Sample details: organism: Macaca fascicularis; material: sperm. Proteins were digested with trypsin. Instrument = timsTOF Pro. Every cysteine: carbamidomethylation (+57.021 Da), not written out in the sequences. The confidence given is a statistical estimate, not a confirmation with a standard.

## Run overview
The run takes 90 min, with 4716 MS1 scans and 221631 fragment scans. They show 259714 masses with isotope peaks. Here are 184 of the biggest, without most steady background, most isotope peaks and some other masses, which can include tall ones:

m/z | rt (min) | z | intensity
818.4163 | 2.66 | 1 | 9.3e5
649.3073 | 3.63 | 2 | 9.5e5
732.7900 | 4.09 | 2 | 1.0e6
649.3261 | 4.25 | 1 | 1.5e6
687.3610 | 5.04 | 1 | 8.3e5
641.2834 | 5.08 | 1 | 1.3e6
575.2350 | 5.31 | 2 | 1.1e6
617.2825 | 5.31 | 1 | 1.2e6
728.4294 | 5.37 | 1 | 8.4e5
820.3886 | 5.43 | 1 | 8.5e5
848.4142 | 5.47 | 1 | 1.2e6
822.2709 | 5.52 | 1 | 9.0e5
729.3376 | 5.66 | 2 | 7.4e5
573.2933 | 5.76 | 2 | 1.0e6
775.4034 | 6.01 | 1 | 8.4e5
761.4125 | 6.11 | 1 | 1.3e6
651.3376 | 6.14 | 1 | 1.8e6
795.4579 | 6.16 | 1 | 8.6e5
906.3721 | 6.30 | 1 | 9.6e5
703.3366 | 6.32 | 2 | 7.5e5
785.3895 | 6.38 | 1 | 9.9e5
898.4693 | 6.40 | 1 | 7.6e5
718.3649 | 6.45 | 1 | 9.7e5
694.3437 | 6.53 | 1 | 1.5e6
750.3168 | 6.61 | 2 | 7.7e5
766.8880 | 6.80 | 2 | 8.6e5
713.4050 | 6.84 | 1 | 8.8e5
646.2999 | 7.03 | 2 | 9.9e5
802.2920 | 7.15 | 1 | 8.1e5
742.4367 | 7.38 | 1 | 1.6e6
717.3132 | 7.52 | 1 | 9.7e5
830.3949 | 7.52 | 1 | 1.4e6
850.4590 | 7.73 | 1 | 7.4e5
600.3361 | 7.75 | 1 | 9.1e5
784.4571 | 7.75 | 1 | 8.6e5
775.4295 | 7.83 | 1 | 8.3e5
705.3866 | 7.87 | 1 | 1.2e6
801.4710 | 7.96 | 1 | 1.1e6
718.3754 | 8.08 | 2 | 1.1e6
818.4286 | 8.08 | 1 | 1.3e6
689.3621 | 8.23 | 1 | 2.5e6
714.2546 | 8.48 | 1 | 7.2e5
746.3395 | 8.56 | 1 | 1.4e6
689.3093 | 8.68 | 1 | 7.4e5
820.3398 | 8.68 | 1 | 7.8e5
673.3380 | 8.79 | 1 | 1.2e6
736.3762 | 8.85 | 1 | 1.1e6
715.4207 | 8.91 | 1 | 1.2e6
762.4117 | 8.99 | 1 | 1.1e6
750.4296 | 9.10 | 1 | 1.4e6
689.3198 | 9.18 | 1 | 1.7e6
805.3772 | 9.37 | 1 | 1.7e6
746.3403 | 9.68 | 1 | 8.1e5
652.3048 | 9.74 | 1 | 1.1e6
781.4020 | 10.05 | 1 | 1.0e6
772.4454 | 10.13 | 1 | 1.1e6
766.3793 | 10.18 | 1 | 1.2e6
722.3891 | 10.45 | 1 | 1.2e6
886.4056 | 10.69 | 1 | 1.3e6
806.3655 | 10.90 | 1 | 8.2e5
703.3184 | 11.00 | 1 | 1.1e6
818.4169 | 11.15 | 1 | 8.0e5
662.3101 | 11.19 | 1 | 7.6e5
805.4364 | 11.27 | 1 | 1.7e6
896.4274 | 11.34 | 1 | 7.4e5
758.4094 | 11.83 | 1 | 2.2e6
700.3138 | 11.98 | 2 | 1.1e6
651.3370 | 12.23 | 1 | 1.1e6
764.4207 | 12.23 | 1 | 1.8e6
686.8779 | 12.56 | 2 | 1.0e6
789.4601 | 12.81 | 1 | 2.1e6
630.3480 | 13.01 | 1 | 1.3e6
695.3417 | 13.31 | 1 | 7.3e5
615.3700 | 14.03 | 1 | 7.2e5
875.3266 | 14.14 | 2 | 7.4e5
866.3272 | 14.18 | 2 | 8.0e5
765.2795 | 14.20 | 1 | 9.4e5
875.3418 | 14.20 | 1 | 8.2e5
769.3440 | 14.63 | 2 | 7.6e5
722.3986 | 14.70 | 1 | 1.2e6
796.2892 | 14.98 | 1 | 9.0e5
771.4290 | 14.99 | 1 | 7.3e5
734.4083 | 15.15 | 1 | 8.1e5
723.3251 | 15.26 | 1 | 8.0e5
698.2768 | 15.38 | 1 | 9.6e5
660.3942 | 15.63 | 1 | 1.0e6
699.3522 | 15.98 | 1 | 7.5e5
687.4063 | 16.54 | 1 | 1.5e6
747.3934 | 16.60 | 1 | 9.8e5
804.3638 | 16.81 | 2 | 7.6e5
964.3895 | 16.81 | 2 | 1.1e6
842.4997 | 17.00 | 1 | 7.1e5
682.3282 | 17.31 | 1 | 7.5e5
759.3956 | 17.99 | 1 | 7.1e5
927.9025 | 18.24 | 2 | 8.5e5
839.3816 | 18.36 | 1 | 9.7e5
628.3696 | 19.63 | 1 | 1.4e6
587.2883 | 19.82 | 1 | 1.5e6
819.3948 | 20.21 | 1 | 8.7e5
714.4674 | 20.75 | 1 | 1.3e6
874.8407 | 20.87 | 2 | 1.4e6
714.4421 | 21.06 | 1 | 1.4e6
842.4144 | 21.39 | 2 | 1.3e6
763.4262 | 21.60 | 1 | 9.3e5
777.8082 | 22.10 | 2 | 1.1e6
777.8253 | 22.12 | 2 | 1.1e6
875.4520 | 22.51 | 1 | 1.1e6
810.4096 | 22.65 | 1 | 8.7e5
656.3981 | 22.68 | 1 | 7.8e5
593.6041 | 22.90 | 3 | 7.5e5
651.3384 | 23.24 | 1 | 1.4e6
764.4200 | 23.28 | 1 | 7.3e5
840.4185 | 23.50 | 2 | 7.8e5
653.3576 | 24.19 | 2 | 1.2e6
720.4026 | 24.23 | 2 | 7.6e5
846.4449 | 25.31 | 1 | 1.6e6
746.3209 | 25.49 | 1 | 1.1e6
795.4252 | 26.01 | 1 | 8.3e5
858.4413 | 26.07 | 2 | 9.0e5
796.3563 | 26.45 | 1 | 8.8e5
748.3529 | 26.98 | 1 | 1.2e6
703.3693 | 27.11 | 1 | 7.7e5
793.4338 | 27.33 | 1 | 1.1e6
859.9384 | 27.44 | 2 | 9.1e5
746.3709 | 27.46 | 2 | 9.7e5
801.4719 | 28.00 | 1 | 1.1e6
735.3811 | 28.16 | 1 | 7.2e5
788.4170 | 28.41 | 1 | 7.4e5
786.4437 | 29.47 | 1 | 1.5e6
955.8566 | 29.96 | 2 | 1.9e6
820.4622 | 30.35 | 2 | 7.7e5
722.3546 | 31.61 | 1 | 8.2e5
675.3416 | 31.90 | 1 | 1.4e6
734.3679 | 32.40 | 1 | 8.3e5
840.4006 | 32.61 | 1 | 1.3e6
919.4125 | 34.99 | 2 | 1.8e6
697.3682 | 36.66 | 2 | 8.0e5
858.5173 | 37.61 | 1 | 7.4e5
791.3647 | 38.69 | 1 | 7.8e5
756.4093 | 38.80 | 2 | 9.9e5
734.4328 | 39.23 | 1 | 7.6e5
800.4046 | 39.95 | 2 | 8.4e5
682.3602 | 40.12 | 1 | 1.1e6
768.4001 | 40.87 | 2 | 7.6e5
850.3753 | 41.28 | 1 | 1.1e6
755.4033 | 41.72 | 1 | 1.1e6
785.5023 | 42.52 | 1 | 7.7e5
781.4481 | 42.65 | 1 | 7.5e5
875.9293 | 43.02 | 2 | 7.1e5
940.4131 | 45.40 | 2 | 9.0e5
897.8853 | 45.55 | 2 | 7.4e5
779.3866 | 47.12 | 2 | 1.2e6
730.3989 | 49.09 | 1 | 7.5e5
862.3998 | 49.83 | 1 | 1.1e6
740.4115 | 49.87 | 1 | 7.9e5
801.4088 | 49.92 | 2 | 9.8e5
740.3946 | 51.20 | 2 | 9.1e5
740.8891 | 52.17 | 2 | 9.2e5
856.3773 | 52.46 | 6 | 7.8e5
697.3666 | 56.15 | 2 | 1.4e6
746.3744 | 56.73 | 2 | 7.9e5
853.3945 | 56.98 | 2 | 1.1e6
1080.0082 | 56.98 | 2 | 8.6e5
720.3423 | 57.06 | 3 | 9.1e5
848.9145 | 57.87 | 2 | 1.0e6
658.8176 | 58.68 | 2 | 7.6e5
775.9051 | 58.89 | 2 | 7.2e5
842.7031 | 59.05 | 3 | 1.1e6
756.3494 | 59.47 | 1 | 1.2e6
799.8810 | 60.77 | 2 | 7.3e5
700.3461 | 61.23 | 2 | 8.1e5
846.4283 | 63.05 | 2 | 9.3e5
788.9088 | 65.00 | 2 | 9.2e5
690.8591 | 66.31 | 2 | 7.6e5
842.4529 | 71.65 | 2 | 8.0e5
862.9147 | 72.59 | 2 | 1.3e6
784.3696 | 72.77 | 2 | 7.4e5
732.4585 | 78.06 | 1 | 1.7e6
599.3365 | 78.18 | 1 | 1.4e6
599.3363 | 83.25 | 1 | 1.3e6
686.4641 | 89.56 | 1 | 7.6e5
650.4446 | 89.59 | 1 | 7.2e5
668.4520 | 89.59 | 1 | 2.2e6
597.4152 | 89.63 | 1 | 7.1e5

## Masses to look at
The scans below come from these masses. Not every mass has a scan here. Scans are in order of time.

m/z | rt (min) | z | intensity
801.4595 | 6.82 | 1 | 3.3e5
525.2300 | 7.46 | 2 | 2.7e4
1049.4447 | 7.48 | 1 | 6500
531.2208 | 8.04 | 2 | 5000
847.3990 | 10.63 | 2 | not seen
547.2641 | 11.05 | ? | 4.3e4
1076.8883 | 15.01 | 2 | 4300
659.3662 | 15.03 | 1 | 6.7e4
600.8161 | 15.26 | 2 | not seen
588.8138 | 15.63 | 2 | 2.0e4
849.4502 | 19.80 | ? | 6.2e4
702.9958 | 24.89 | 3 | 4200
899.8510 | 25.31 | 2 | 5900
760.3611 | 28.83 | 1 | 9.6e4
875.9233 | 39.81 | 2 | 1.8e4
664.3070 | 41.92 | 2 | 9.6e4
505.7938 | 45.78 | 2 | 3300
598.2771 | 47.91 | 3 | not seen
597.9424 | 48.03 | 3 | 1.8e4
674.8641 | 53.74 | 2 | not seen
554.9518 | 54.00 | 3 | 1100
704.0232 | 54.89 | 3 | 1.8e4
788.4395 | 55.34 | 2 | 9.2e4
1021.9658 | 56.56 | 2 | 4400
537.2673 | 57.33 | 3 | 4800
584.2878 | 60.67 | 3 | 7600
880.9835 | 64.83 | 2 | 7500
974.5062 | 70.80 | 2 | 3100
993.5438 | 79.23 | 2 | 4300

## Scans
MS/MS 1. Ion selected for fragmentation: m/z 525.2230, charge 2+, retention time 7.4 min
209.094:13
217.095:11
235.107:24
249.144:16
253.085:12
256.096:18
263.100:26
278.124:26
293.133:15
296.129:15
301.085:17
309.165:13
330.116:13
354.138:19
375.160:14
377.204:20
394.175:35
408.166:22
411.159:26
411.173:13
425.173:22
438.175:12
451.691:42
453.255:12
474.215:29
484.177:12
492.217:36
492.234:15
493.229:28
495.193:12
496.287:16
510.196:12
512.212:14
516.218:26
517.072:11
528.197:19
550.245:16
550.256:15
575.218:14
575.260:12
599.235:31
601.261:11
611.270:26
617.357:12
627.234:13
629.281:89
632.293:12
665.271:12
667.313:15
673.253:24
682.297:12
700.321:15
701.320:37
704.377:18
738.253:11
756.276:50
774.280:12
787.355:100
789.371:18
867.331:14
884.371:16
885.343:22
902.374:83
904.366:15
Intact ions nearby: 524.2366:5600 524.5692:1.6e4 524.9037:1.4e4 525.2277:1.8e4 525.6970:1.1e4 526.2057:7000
Interpreted peaks:
* 787.36 = y(7)
* 629.28 = y(5)
* 902.37 = y(8)
* 756.28 = b(7)-H2O
* 451.69 = y(8)++
* 394.18 = y(7)++
* 474.22 = y(4)-H2O
* 263.10 = b(2)
* 611.27 = y(5)-H2O
* 411.16 = DSAH internal
* 516.22 = p-H2O++
* 673.25 = b(6)
* 235.11 = a(2)
* 425.17 = AHDT internal
* 885.34 = b(8)-H2O
* 377.20 = y(3)
* 354.14 = HDT internal
* 884.37 = y(8)-H2O
* 492.23 = y(4)
* 700.32 = y(6)
* 682.30 = y(6)-H2O
Call: FDSAHDTEK (confidence 0.99)

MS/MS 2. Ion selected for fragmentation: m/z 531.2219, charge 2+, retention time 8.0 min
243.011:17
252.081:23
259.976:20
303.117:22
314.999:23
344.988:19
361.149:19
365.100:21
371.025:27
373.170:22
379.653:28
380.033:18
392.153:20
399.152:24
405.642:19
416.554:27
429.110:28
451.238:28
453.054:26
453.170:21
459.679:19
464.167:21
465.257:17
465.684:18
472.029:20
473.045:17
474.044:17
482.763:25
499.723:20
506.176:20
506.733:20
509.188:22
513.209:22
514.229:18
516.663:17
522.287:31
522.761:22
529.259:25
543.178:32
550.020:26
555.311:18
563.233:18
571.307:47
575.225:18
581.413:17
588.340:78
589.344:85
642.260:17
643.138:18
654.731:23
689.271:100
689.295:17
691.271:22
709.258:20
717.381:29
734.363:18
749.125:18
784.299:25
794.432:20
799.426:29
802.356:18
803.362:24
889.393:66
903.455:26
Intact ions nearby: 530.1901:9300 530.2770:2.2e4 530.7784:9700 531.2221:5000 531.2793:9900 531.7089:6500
Interpreted peaks:
* 889.39 = y(8)
* 529.26 = y(5)
* 784.30 = b(8)
* 373.17 = b(4)
* 709.26 = b(7)-H2O
* 802.36 = y(7)
* 689.30 = y(6)
Call: DGSICHGGMK (confidence 0.70)

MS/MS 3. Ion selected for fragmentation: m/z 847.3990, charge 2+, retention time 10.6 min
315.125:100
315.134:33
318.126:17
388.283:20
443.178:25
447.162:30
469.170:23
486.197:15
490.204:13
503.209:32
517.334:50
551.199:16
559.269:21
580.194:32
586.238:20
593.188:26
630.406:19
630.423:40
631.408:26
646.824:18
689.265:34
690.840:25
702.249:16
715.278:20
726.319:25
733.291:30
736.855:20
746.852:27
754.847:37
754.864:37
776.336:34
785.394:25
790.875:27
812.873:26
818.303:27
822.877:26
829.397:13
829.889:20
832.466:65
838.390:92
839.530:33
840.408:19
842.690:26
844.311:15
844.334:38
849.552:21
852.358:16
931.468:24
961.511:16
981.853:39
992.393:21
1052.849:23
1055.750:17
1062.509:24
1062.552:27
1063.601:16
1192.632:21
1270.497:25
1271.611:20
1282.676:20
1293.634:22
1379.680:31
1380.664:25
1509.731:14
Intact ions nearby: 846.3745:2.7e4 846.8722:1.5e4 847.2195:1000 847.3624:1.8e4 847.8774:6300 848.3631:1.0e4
Interpreted peaks:
* 838.39 = p-H2O++
* 832.47 = y(7)
* 517.33 = y(4)
* 630.42 = y(5)
* 844.33 = b(8)-H2O
* 754.86 = y(13)++
* 315.13 = b(3)
* 503.21 = b(5)
* 1379.68 = y(12)
* 733.29 = b(7)
* 1062.55 = y(9)
* 715.28 = b(7)-H2O
* 388.28 = y(3)
* 646.82 = y(11)++
* 318.13 = EST internal
* 961.51 = y(8)
Call: NAESTETESDLELKK (confidence 0.99)

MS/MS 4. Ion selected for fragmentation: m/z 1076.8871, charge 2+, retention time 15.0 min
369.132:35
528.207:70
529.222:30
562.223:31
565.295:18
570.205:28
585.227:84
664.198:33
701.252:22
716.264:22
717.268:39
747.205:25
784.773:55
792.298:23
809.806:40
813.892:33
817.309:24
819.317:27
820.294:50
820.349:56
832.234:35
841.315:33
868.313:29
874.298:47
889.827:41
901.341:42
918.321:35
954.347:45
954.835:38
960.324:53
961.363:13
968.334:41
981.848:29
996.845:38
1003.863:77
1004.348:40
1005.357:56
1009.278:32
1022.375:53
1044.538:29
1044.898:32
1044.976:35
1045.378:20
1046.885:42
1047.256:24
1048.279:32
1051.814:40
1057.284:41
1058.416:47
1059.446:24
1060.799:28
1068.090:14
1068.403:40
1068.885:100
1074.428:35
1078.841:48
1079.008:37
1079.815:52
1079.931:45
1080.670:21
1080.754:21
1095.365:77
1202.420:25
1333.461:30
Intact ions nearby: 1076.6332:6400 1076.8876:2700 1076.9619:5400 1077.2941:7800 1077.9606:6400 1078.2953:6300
Interpreted peaks:
* 585.23 = y(5)
* 1003.86 = b(18)++
* 1095.37 = b(9)
* 528.21 = y(4)
* 784.77 = b(14)++
* 820.29 = b(7)
* 1058.42 = y(10)
* 968.33 = b(17)++
* 562.22 = b(5)
* 1333.46 = y(12)
* 817.31 = y(7)
* 716.26 = y(6)
* 961.36 = y(9)
Call: GKDTCEEDCPGSTMGYM[Oxidation]AQ (confidence 0.95)

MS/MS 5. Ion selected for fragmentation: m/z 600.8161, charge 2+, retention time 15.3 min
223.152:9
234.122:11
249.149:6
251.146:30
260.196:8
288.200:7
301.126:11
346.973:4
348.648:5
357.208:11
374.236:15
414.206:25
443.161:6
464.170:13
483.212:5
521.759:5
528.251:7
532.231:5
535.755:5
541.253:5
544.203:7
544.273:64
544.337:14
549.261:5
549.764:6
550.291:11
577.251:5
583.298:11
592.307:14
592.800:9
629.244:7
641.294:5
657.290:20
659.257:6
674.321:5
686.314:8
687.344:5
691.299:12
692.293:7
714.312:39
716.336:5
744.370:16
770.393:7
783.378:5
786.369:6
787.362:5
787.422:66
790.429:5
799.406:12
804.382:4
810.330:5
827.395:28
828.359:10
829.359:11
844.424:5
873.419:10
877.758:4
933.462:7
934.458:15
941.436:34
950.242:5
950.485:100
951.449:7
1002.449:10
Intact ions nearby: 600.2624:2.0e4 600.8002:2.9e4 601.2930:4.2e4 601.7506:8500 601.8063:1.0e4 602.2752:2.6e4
Interpreted peaks:
* 950.49 = y(8)
* 787.42 = y(7)
* 544.27 = y(9)++
* 714.31 = b(6)
* 941.44 = b(8)
* 251.15 = b(2)
* 827.40 = b(7)
* 414.21 = b(3)
* 657.29 = b(5)
* 374.24 = y(3)
* 592.31 = p-NH3++
* 544.34 = y(5)
* 464.17 = YNEG internal
* 799.41 = a(7)
* 301.13 = HY internal
* 357.21 = y(3)-NH3
* 223.15 = a(2)
* 260.20 = y(2)
* 686.31 = a(6)
* 933.46 = y(8)-NH3
* 528.25 = b(4)
* 770.39 = y(7)-NH3
* 535.76 = y(9)-NH3++
Call: LHYNEGLNIK (confidence 0.99)

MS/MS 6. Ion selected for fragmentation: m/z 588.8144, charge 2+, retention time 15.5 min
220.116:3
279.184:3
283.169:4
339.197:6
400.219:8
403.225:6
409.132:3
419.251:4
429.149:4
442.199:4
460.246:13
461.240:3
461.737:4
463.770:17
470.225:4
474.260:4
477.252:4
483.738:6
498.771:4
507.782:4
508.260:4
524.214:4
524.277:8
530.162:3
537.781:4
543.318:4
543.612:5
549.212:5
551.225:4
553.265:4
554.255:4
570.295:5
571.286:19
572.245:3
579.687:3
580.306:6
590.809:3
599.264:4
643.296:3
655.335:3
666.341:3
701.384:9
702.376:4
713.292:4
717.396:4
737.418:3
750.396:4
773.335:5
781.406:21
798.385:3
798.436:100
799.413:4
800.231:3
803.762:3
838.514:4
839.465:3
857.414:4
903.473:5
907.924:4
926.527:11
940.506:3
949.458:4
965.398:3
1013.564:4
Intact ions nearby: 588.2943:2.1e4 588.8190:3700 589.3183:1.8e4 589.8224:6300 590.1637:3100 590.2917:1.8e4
Interpreted peaks:
* 798.44 = y(7)
* 781.41 = y(7)-NH3
* 463.77 = y(8)++
* 460.25 = y(4)
* 926.53 = y(8)
* 701.38 = y(6)
* 524.28 = PIQGQ internal
* 339.20 = PIQ internal
* 580.31 = p-NH3++
* 403.23 = y(3)
* 442.20 = QGQQ internal
* 1013.56 = y(9)
* 498.77 = y(9)-NH3++
Call: YSKPIQGQQK (confidence 0.99)

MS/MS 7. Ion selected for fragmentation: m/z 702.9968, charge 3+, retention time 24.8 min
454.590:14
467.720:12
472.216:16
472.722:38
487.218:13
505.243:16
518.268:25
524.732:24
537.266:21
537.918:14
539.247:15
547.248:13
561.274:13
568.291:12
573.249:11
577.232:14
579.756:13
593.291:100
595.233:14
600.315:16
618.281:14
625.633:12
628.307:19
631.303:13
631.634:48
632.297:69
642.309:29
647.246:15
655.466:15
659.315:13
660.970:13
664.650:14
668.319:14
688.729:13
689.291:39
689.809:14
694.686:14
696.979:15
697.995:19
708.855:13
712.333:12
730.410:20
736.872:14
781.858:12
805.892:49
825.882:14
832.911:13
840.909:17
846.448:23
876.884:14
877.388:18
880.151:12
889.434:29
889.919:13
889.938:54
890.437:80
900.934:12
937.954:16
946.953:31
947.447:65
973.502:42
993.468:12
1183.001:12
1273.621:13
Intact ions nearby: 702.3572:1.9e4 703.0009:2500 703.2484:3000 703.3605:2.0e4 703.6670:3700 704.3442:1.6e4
Interpreted peaks:
* 593.29 = y(15)+++
* 890.44 = y(15)++ iso2
* 947.45 = y(16)++ iso1
* 889.94 = y(15)++ iso1
* 631.63 = y(16)+++
* 973.50 = y(8)
* 689.29 = b(12)++
* 946.95 = y(16)++
* 889.43 = y(15)++
* 518.27 = y(4)
* 628.31 = y(10)-H2O++
* 840.91 = y(14)++
* 1273.62 = y(10)
Call: DVDPAHAQHYQDVLYHAK (confidence 0.90)

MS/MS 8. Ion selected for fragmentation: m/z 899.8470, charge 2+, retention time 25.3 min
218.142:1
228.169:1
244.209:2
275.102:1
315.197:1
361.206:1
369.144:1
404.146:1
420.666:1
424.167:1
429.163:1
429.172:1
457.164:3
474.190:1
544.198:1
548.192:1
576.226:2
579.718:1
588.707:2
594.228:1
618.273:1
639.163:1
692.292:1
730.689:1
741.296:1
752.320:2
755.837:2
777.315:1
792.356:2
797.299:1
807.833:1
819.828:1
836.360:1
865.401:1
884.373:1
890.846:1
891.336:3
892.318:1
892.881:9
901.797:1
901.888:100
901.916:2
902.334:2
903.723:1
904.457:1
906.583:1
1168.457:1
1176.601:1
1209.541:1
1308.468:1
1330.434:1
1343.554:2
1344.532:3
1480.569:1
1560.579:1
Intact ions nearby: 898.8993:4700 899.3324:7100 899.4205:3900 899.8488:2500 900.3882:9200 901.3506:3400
Interpreted peaks:
* 457.16 = b(4)
* 891.34 = p-NH3++
* 588.71 = b(10)++
* 576.23 = y(9)-NH3++
* 752.32 = y(6)
* 1168.46 = y(9)
* 579.72 = b(10)-H2O++
* 544.20 = b(5)
* 361.21 = y(3)
* 890.85 = p-H2O++
* 797.30 = y(13)-NH3++
* 228.17 = y(2)-H2O
Call: GMMHSSCQQEMMDVK (confidence 0.80)

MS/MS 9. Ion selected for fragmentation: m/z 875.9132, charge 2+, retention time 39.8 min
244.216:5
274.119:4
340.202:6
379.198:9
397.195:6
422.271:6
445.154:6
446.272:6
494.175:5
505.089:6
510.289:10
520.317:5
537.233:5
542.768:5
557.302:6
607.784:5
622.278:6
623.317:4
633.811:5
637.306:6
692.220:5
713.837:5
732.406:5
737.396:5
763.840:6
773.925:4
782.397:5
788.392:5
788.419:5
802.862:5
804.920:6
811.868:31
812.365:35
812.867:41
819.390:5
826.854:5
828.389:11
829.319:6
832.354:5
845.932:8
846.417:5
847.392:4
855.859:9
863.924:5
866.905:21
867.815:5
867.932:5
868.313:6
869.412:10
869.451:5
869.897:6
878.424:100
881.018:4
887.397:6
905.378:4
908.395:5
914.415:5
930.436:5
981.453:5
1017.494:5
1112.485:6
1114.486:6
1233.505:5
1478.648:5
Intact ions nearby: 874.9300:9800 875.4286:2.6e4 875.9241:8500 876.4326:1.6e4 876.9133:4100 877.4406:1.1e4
Interpreted peaks:
* 812.87 = y(13)++ iso2
* 812.37 = y(13)++ iso1
* 811.87 = y(13)++
* 866.91 = p-H2O++
* 510.29 = y(4)
* 379.20 = y(3)-H2O
* 1112.49 = b(9)
* 422.27 = b(4)
* 802.86 = b(13)++
* 737.40 = b(6)
* 981.45 = b(8)
Call: KPPVWEEDMELYSK (confidence 0.90)

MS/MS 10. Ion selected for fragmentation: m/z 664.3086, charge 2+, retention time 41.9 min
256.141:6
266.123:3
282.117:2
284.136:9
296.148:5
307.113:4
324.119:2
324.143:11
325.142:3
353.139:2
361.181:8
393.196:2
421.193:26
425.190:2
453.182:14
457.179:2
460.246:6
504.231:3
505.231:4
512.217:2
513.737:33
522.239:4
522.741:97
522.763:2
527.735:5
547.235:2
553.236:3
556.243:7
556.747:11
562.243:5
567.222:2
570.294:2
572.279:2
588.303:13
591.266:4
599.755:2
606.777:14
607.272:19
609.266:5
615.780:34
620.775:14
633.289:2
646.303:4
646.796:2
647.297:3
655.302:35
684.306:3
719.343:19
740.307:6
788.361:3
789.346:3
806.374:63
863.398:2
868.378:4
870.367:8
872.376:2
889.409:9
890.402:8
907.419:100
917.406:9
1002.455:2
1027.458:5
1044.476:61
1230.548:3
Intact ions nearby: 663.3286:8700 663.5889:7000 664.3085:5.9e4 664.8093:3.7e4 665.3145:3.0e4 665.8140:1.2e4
Interpreted peaks:
* 907.42 = y(8)
* 522.74 = y(9)++
* 806.37 = y(7)
* 1044.48 = y(9)
* 655.30 = p-H2O++
* 615.78 = y(10)++
* 513.74 = y(9)-H2O++
* 421.19 = b(3)
* 719.34 = y(6)
* 607.27 = y(10)-NH3++
* 606.78 = y(10)-H2O++
* 588.30 = y(5)
* 324.14 = WH internal
* 284.14 = b(2)
* 889.41 = y(8)-H2O
* 361.18 = y(3)
* 460.25 = y(4)
* 740.31 = b(6)
* 256.14 = a(2)
* 1027.46 = y(9)-NH3
* 609.27 = b(5)
* 296.15 = WH-CO internal
* 591.27 = b(5)-H2O
* 522.24 = b(4)
* 788.36 = y(7)-H2O
* 1230.55 = y(10)
* 504.23 = b(4)-H2O
* 789.35 = y(7)-NH3
* 266.12 = b(2)-H2O
* 570.29 = y(5)-H2O
* 512.22 = WHTS internal
* 425.19 = WHT internal
* 393.20 = a(3)
* 457.18 = HTSM internal
Call: PWHTSMQVADR (confidence 0.99)

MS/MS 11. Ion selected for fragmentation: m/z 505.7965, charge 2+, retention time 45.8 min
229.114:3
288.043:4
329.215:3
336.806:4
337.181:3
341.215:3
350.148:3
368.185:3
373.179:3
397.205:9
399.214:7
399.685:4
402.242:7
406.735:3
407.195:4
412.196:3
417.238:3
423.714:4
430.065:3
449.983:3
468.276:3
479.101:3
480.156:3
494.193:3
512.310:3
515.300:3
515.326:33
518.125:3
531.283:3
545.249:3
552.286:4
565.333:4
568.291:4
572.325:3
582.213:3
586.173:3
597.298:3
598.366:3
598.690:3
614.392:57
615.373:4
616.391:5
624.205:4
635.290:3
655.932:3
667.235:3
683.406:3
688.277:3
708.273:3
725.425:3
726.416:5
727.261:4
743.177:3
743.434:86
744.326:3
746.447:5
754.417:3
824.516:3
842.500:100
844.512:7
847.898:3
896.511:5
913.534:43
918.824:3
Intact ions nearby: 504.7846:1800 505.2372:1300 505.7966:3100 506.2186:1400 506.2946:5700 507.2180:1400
Interpreted peaks:
* 842.50 = y(7)
* 743.43 = y(6)
* 614.39 = y(5)
* 913.53 = y(8)
* 515.33 = y(4)
* 397.21 = b(4)
* 402.24 = y(3)
* 726.42 = y(6)-NH3
* 896.51 = y(8)-NH3
* 229.11 = VE internal
* 341.22 = VLQ internal
* 725.43 = y(6)-H2O
Call: PAVEVLQVR (confidence 0.99)

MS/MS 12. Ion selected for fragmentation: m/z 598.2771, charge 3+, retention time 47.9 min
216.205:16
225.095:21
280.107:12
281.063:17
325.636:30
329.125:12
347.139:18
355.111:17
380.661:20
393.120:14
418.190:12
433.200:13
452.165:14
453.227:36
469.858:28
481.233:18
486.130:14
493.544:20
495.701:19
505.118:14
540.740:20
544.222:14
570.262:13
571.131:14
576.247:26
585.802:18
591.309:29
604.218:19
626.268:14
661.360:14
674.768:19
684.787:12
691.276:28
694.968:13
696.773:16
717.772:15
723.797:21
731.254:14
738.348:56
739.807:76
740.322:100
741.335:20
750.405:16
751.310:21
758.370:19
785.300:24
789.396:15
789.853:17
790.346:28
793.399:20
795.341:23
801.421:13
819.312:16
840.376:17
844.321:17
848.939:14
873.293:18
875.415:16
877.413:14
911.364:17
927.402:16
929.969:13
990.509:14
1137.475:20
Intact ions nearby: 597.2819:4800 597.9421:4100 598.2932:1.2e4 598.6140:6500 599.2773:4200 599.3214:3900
Interpreted peaks:
* 739.81 = y(12)++
* 738.35 = y(6)
* 453.23 = y(3)
* 875.42 = y(7)
Call: ITVPNMTCHGIDFMR picked at isotope +1 (confidence 0.75) / ITVPN[Deamidated]MTCHGIDFMR (confidence 0.10)

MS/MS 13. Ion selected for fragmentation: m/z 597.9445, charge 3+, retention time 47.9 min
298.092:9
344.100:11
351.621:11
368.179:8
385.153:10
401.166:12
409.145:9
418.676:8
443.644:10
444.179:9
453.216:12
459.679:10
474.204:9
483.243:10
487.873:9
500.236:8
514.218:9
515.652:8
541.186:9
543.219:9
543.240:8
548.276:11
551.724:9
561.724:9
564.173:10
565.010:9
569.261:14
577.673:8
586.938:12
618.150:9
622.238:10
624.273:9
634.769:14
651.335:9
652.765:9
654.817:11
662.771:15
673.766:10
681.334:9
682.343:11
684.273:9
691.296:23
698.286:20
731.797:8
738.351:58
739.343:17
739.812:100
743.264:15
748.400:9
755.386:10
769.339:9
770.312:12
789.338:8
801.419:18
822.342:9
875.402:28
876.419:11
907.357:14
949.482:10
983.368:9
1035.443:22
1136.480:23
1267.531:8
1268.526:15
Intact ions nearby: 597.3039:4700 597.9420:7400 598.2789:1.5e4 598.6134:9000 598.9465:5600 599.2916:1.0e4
Interpreted peaks:
* 739.81 = y(12)++
* 738.35 = y(6)
* 875.40 = y(7)
* 691.30 = y(11)++
* 1136.48 = y(9)
* 1035.44 = y(8)
* 453.22 = y(3)
* 681.33 = y(5)
* 789.34 = y(13)++
* 1267.53 = y(10)
Call: ITVPNMTCHGIDFMR (confidence 0.99)

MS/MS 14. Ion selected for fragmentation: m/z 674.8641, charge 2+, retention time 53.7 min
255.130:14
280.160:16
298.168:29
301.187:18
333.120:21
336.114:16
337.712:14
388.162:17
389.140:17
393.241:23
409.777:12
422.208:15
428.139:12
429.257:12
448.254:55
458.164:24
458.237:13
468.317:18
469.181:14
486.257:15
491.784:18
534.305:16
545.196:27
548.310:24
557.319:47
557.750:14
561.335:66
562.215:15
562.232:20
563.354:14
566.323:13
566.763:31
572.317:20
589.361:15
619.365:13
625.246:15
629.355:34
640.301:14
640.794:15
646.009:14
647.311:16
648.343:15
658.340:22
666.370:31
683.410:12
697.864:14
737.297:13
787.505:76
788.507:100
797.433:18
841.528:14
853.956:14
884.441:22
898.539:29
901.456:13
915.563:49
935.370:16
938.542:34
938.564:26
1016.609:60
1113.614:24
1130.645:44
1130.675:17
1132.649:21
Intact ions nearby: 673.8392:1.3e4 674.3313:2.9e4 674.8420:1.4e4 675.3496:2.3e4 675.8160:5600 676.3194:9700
Interpreted peaks:
* 787.51 = y(7)
* 561.34 = y(5)
* 1016.61 = y(9)
* 448.25 = y(4)
* 915.56 = y(8)
* 557.32 = y(10)-NH3++
* 1130.65 = y(10)
* 898.54 = y(8)-NH3
* 545.20 = b(5)-NH3
* 1113.61 = y(10)-NH3
* 884.44 = b(8)-NH3
* 333.12 = b(3)
* 562.23 = b(5)
* 468.32 = QILL internal
* 337.71 = y(6)++
* 901.46 = b(8)
Call: SMNTQILLMAVK (confidence 0.99)

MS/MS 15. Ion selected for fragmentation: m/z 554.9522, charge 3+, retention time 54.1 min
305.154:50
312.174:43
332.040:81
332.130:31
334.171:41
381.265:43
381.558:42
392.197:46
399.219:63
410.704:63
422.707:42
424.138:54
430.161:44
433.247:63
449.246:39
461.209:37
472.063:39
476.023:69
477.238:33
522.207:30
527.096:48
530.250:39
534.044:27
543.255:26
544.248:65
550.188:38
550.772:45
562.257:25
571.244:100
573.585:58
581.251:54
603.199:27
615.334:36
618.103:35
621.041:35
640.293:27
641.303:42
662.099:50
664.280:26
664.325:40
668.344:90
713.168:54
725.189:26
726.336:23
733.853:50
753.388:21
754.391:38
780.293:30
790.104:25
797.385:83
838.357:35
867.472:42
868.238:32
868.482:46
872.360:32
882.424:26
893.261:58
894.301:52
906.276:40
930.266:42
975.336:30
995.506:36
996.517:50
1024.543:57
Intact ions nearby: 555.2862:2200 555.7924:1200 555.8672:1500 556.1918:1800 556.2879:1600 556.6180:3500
Interpreted peaks:
* 668.34 = y(5)
* 797.39 = y(6)
* 312.17 = y(2)
* 449.25 = a(4)
* 995.51 = b(8)
* 477.24 = b(4)
* 640.29 = b(5)
* 753.39 = b(6)
Call: PLEHYILELQDHR (confidence 0.70)

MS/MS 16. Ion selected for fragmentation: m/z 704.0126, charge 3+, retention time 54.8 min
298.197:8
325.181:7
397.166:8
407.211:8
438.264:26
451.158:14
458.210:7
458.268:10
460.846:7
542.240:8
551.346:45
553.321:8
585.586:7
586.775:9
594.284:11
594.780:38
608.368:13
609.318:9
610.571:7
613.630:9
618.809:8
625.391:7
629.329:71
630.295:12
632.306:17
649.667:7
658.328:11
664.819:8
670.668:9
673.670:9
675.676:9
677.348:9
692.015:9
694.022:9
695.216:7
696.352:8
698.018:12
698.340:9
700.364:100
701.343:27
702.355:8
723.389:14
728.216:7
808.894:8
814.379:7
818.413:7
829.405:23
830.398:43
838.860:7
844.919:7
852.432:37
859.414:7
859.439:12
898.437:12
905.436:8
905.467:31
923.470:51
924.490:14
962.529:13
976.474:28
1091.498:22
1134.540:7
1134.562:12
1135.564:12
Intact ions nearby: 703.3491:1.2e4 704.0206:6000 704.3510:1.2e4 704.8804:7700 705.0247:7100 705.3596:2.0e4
Interpreted peaks:
* 700.36 = y(7)
* 629.33 = y(6)
* 923.47 = b(10)
* 551.35 = b(6)
* 852.43 = b(9)
* 905.47 = b(10)-H2O
* 976.47 = y(9)
* 438.26 = b(5)
* 829.41 = y(8)
* 723.39 = b(8)
* 608.37 = b(7)
* 698.02 = p-H2O+++
* 1135.56 = b(12) iso1
* 1134.56 = b(12)
* 594.28 = y(11)++
* 698.34 = p-NH3+++
* 325.18 = b(4)
Call: PGGLLLGDEAPNFEANT[Dehydrated]TVGR (confidence 0.45) / PGGLLLGDEAPNFEANTT[Dehydrated]VGR (confidence 0.45)

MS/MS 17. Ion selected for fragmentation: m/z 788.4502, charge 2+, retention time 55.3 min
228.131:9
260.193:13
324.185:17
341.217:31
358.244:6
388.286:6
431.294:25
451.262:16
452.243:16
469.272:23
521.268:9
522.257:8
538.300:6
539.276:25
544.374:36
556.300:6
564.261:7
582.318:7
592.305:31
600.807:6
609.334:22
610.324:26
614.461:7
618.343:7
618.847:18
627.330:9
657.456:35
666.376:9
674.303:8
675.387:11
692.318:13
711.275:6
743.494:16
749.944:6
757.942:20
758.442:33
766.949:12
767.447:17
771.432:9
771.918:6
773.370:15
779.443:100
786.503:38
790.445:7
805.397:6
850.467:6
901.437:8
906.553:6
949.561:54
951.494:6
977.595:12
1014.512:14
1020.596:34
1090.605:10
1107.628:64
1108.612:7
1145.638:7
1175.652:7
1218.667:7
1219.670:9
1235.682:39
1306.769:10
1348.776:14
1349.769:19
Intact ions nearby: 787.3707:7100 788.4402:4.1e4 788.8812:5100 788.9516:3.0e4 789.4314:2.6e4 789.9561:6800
Interpreted peaks:
* 779.44 = p-H2O++
* 1107.63 = y(9)
* 949.56 = y(7)
* 1235.68 = y(10)
* 786.50 = y(6)
* 544.37 = y(4)
* 657.46 = y(5)
* 1020.60 = y(8)
* 341.22 = b(3)
* 431.29 = y(3)
* 539.28 = b(5)-NH3
* 469.27 = b(4)
* 609.33 = b(6)-H2O
* 1349.77 = y(11) iso1
* 324.19 = b(3)-NH3
* 452.24 = b(4)-NH3
* 451.26 = b(4)-H2O
* 773.37 = b(7)-NH3
* 1014.51 = b(9)-H2O
* 1348.78 = y(11)
* 260.19 = y(2)
* 1090.61 = y(9)-NH3
* 228.13 = b(2)
* 1219.67 = y(10)-NH3 iso1
* 627.33 = b(6)
* 666.38 = y(11)-NH3++
* 901.44 = b(8)-H2O
* 618.34 = y(10)++
* 1218.67 = y(10)-NH3
* 556.30 = b(5)
* 538.30 = b(5)-H2O
Call: QVIQSAYEIIK[Carbamyl]LK (confidence 0.90)

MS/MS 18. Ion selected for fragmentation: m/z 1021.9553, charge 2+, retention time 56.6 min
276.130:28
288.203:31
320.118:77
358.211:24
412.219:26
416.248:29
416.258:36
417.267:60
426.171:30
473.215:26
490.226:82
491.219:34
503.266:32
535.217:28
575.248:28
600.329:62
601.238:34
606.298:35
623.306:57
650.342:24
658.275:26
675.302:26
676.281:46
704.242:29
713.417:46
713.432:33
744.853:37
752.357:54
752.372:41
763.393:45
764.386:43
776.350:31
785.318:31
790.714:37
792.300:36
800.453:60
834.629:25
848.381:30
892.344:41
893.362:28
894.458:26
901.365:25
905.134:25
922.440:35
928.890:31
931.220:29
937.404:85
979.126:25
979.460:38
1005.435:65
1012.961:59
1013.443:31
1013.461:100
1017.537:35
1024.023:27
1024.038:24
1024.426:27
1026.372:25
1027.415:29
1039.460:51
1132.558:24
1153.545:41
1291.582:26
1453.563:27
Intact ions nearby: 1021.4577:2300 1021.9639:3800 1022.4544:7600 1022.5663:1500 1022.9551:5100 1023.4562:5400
Interpreted peaks:
* 1013.46 = p-NH3++
* 800.45 = y(7)
* 1012.96 = p-H2O++
* 623.31 = b(5)
* 752.36 = b(6)
* 416.26 = y(3)
* 606.30 = b(5)-NH3
* 713.43 = y(6)
* 288.20 = y(2)
* 848.38 = y(14)++
* 1027.42 = b(8)
* 1291.58 = y(11)
Call: SLFQFECDSESPTVQLR (confidence 0.70)

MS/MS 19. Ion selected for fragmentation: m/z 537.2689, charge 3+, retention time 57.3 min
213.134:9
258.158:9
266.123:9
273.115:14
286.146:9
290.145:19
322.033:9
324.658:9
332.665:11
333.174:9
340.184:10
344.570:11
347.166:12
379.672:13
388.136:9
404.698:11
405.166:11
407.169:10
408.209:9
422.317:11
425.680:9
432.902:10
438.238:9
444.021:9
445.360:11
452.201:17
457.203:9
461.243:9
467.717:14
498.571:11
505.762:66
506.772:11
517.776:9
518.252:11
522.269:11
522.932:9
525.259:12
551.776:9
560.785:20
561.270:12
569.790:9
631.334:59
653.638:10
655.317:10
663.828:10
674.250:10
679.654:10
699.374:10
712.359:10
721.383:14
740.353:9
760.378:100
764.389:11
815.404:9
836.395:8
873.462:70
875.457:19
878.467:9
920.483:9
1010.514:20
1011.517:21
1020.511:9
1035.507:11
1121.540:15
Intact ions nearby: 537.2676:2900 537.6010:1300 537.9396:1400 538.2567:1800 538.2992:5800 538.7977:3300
Interpreted peaks:
* 760.38 = y(6)
* 873.46 = y(7)
* 505.76 = y(8)++
* 631.33 = y(5)
* 1011.52 = y(8) iso1
* 1010.51 = y(8)
* 560.79 = y(9)-H2O++
* 290.15 = y(2)
* 452.20 = WQH internal
* 1121.54 = y(9)-NH3
* 273.12 = y(2)-NH3
* 561.27 = y(9)-NH3++
* 405.17 = y(3)
* 518.25 = y(4)
* 712.36 = y(11)++
* 258.16 = a(2)
* 266.12 = QH internal
* 569.79 = y(9)++
* 388.14 = y(3)-NH3
Call: WVWQHLELIDDR (confidence 0.99)

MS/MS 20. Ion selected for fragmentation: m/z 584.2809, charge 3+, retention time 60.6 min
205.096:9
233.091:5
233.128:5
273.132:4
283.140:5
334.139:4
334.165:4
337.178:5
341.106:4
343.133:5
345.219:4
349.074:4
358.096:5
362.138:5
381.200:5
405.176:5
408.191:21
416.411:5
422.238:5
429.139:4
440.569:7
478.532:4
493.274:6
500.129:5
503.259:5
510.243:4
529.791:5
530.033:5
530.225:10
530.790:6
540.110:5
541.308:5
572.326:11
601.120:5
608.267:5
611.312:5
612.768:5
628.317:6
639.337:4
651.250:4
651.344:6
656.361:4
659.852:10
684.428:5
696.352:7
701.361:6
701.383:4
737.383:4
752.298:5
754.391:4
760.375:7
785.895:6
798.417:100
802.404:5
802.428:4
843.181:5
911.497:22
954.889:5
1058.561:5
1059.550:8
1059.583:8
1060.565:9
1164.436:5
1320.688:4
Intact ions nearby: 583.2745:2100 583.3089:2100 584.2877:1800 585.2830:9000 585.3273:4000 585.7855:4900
Interpreted peaks:
* 798.42 = y(6)
* 911.50 = y(7)
* 408.19 = PYF internal
* 572.33 = y(4)
* 659.85 = y(10)++
* 530.23 = b(5)
* 205.10 = a(2)
* 651.34 = y(10)-NH3++
* 611.31 = y(9)++
* 1058.56 = y(8)
* 529.79 = y(8)++
* 233.09 = b(2)
* 362.14 = b(3)
* 701.38 = y(5)
* 334.14 = a(3)
Call: TMEAPYFLPEHIFR (confidence 0.90)

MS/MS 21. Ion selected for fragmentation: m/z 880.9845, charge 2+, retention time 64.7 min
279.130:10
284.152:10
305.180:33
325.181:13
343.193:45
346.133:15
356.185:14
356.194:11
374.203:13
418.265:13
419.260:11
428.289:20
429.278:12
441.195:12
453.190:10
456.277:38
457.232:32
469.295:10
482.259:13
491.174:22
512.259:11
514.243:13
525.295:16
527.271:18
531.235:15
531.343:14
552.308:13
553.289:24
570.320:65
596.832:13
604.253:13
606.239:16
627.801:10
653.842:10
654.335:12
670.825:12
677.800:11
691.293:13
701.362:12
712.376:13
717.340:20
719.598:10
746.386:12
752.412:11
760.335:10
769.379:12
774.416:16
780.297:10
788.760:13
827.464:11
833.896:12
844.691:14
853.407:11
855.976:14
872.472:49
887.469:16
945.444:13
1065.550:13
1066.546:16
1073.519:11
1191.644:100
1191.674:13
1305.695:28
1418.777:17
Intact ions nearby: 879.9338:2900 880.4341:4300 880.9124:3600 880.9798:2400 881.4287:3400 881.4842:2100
Interpreted peaks:
* 1191.64 = y(11)
* 570.32 = b(5)
* 872.47 = p-NH3++
* 343.19 = b(3)
* 456.28 = b(4)
* 305.18 = y(3)
* 1305.70 = y(12)
* 553.29 = b(5)-NH3
* 1418.78 = y(13)
* 1066.55 = b(10)-H2O iso1
* 531.34 = y(5)
* 552.31 = b(5)-H2O
* 1065.55 = b(10)-H2O
* 514.24 = PESSL internal
* 325.18 = b(3)-H2O
* 418.27 = y(4)
Call: LTQLNPESSLFIIASK (confidence 0.90)

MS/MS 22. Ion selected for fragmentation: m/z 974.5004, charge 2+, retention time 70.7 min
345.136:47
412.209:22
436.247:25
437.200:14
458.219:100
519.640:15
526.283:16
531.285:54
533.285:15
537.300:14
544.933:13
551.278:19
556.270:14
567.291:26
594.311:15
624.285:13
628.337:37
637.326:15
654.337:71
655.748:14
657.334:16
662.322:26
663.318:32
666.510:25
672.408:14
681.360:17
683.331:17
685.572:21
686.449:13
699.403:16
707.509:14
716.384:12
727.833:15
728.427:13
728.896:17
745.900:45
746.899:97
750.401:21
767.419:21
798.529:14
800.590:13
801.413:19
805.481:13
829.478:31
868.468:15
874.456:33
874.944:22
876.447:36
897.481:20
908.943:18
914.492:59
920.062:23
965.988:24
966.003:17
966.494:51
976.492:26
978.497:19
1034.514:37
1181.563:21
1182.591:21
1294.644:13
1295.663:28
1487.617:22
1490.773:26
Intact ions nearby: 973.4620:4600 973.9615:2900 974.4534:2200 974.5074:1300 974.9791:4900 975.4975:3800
Interpreted peaks:
* 458.22 = b(4)
* 654.34 = b(6)
* 914.49 = b(8)
* 531.29 = y(4)
* 345.14 = SQE internal
* 745.90 = y(13)++
* 1034.51 = y(9)
* 876.45 = y(7)
* 874.46 = y(15)++
* 662.32 = y(5)
* 1490.77 = y(13)
* 1181.56 = y(10)
* 750.40 = b(7)-NH3
* 767.42 = b(7)
* 897.48 = b(8)-NH3
* 801.41 = y(14)-H2O++
* 908.94 = y(16)-H2O++
* 966.00 = p-NH3++
* 637.33 = b(6)-NH3
* 1294.64 = y(11)
Call: ISQEPVLFGTTIMENIR (confidence 0.99)

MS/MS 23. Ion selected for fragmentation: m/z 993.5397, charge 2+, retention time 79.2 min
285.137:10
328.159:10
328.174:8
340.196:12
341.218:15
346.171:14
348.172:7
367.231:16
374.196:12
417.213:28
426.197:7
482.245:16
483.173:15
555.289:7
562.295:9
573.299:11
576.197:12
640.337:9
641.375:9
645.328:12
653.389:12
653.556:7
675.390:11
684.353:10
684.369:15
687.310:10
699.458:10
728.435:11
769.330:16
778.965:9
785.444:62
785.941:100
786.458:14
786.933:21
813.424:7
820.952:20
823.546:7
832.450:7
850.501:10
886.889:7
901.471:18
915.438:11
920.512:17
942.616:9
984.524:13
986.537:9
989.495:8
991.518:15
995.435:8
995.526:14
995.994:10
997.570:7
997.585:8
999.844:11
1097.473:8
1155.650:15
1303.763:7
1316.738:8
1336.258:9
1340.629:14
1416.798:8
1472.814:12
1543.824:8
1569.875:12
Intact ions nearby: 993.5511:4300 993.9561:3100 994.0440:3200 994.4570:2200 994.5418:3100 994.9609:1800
Interpreted peaks:
* 785.94 = y(15)++ iso1
* 785.44 = y(15)++
* 417.21 = b(4)
* 820.95 = y(16)++
* 1155.65 = y(11)
* 684.37 = b(7)
* 346.17 = b(3)
* 1472.81 = y(14)
* 1569.88 = y(15)
* 573.30 = PGLFGT internal
* 989.50 = b(10)
* 997.59 = y(9)
* 813.42 = b(8)-H2O
Call: MTIAPGLFGTPLLTSLPEK (confidence 0.90)

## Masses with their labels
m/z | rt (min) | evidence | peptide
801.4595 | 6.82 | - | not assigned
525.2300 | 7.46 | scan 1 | FDSAHDTEK
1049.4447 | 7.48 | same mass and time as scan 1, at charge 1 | FDSAHDTEK
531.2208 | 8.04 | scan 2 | DGSICHGGMK (uncertain)
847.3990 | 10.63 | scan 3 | NAESTETESDLELKK
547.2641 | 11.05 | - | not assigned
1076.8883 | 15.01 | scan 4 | GKDTCEEDCPGSTMGYM[Oxidation]AQ
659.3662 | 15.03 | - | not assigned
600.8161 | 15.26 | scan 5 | LHYNEGLNIK
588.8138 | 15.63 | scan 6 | YSKPIQGQQK
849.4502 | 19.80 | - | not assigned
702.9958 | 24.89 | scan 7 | DVDPAHAQHYQDVLYHAK
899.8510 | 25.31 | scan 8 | GMMHSSCQQEMMDVK (uncertain)
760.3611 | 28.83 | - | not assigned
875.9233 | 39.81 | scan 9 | KPPVWEEDMELYSK
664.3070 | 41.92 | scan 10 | PWHTSMQVADR
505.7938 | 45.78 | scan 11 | PAVEVLQVR
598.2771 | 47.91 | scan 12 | ITVPNMTCHGIDFMR picked at isotope +1 (uncertain)
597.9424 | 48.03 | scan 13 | ITVPNMTCHGIDFMR
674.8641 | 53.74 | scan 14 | SMNTQILLMAVK
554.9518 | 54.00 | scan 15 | PLEHYILELQDHR (uncertain)
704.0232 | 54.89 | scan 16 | PGGLLLGDEAPNFEANT[Dehydrated]TVGR (site uncertain)
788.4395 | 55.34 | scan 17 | QVIQSAYEIIK[Carbamyl]LK
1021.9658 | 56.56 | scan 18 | SLFQFECDSESPTVQLR (uncertain)
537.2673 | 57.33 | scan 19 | WVWQHLELIDDR
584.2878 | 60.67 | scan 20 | TMEAPYFLPEHIFR
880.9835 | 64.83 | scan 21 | LTQLNPESSLFIIASK
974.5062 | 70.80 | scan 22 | ISQEPVLFGTTIMENIR
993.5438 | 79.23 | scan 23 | MTIAPGLFGTPLLTSLPEK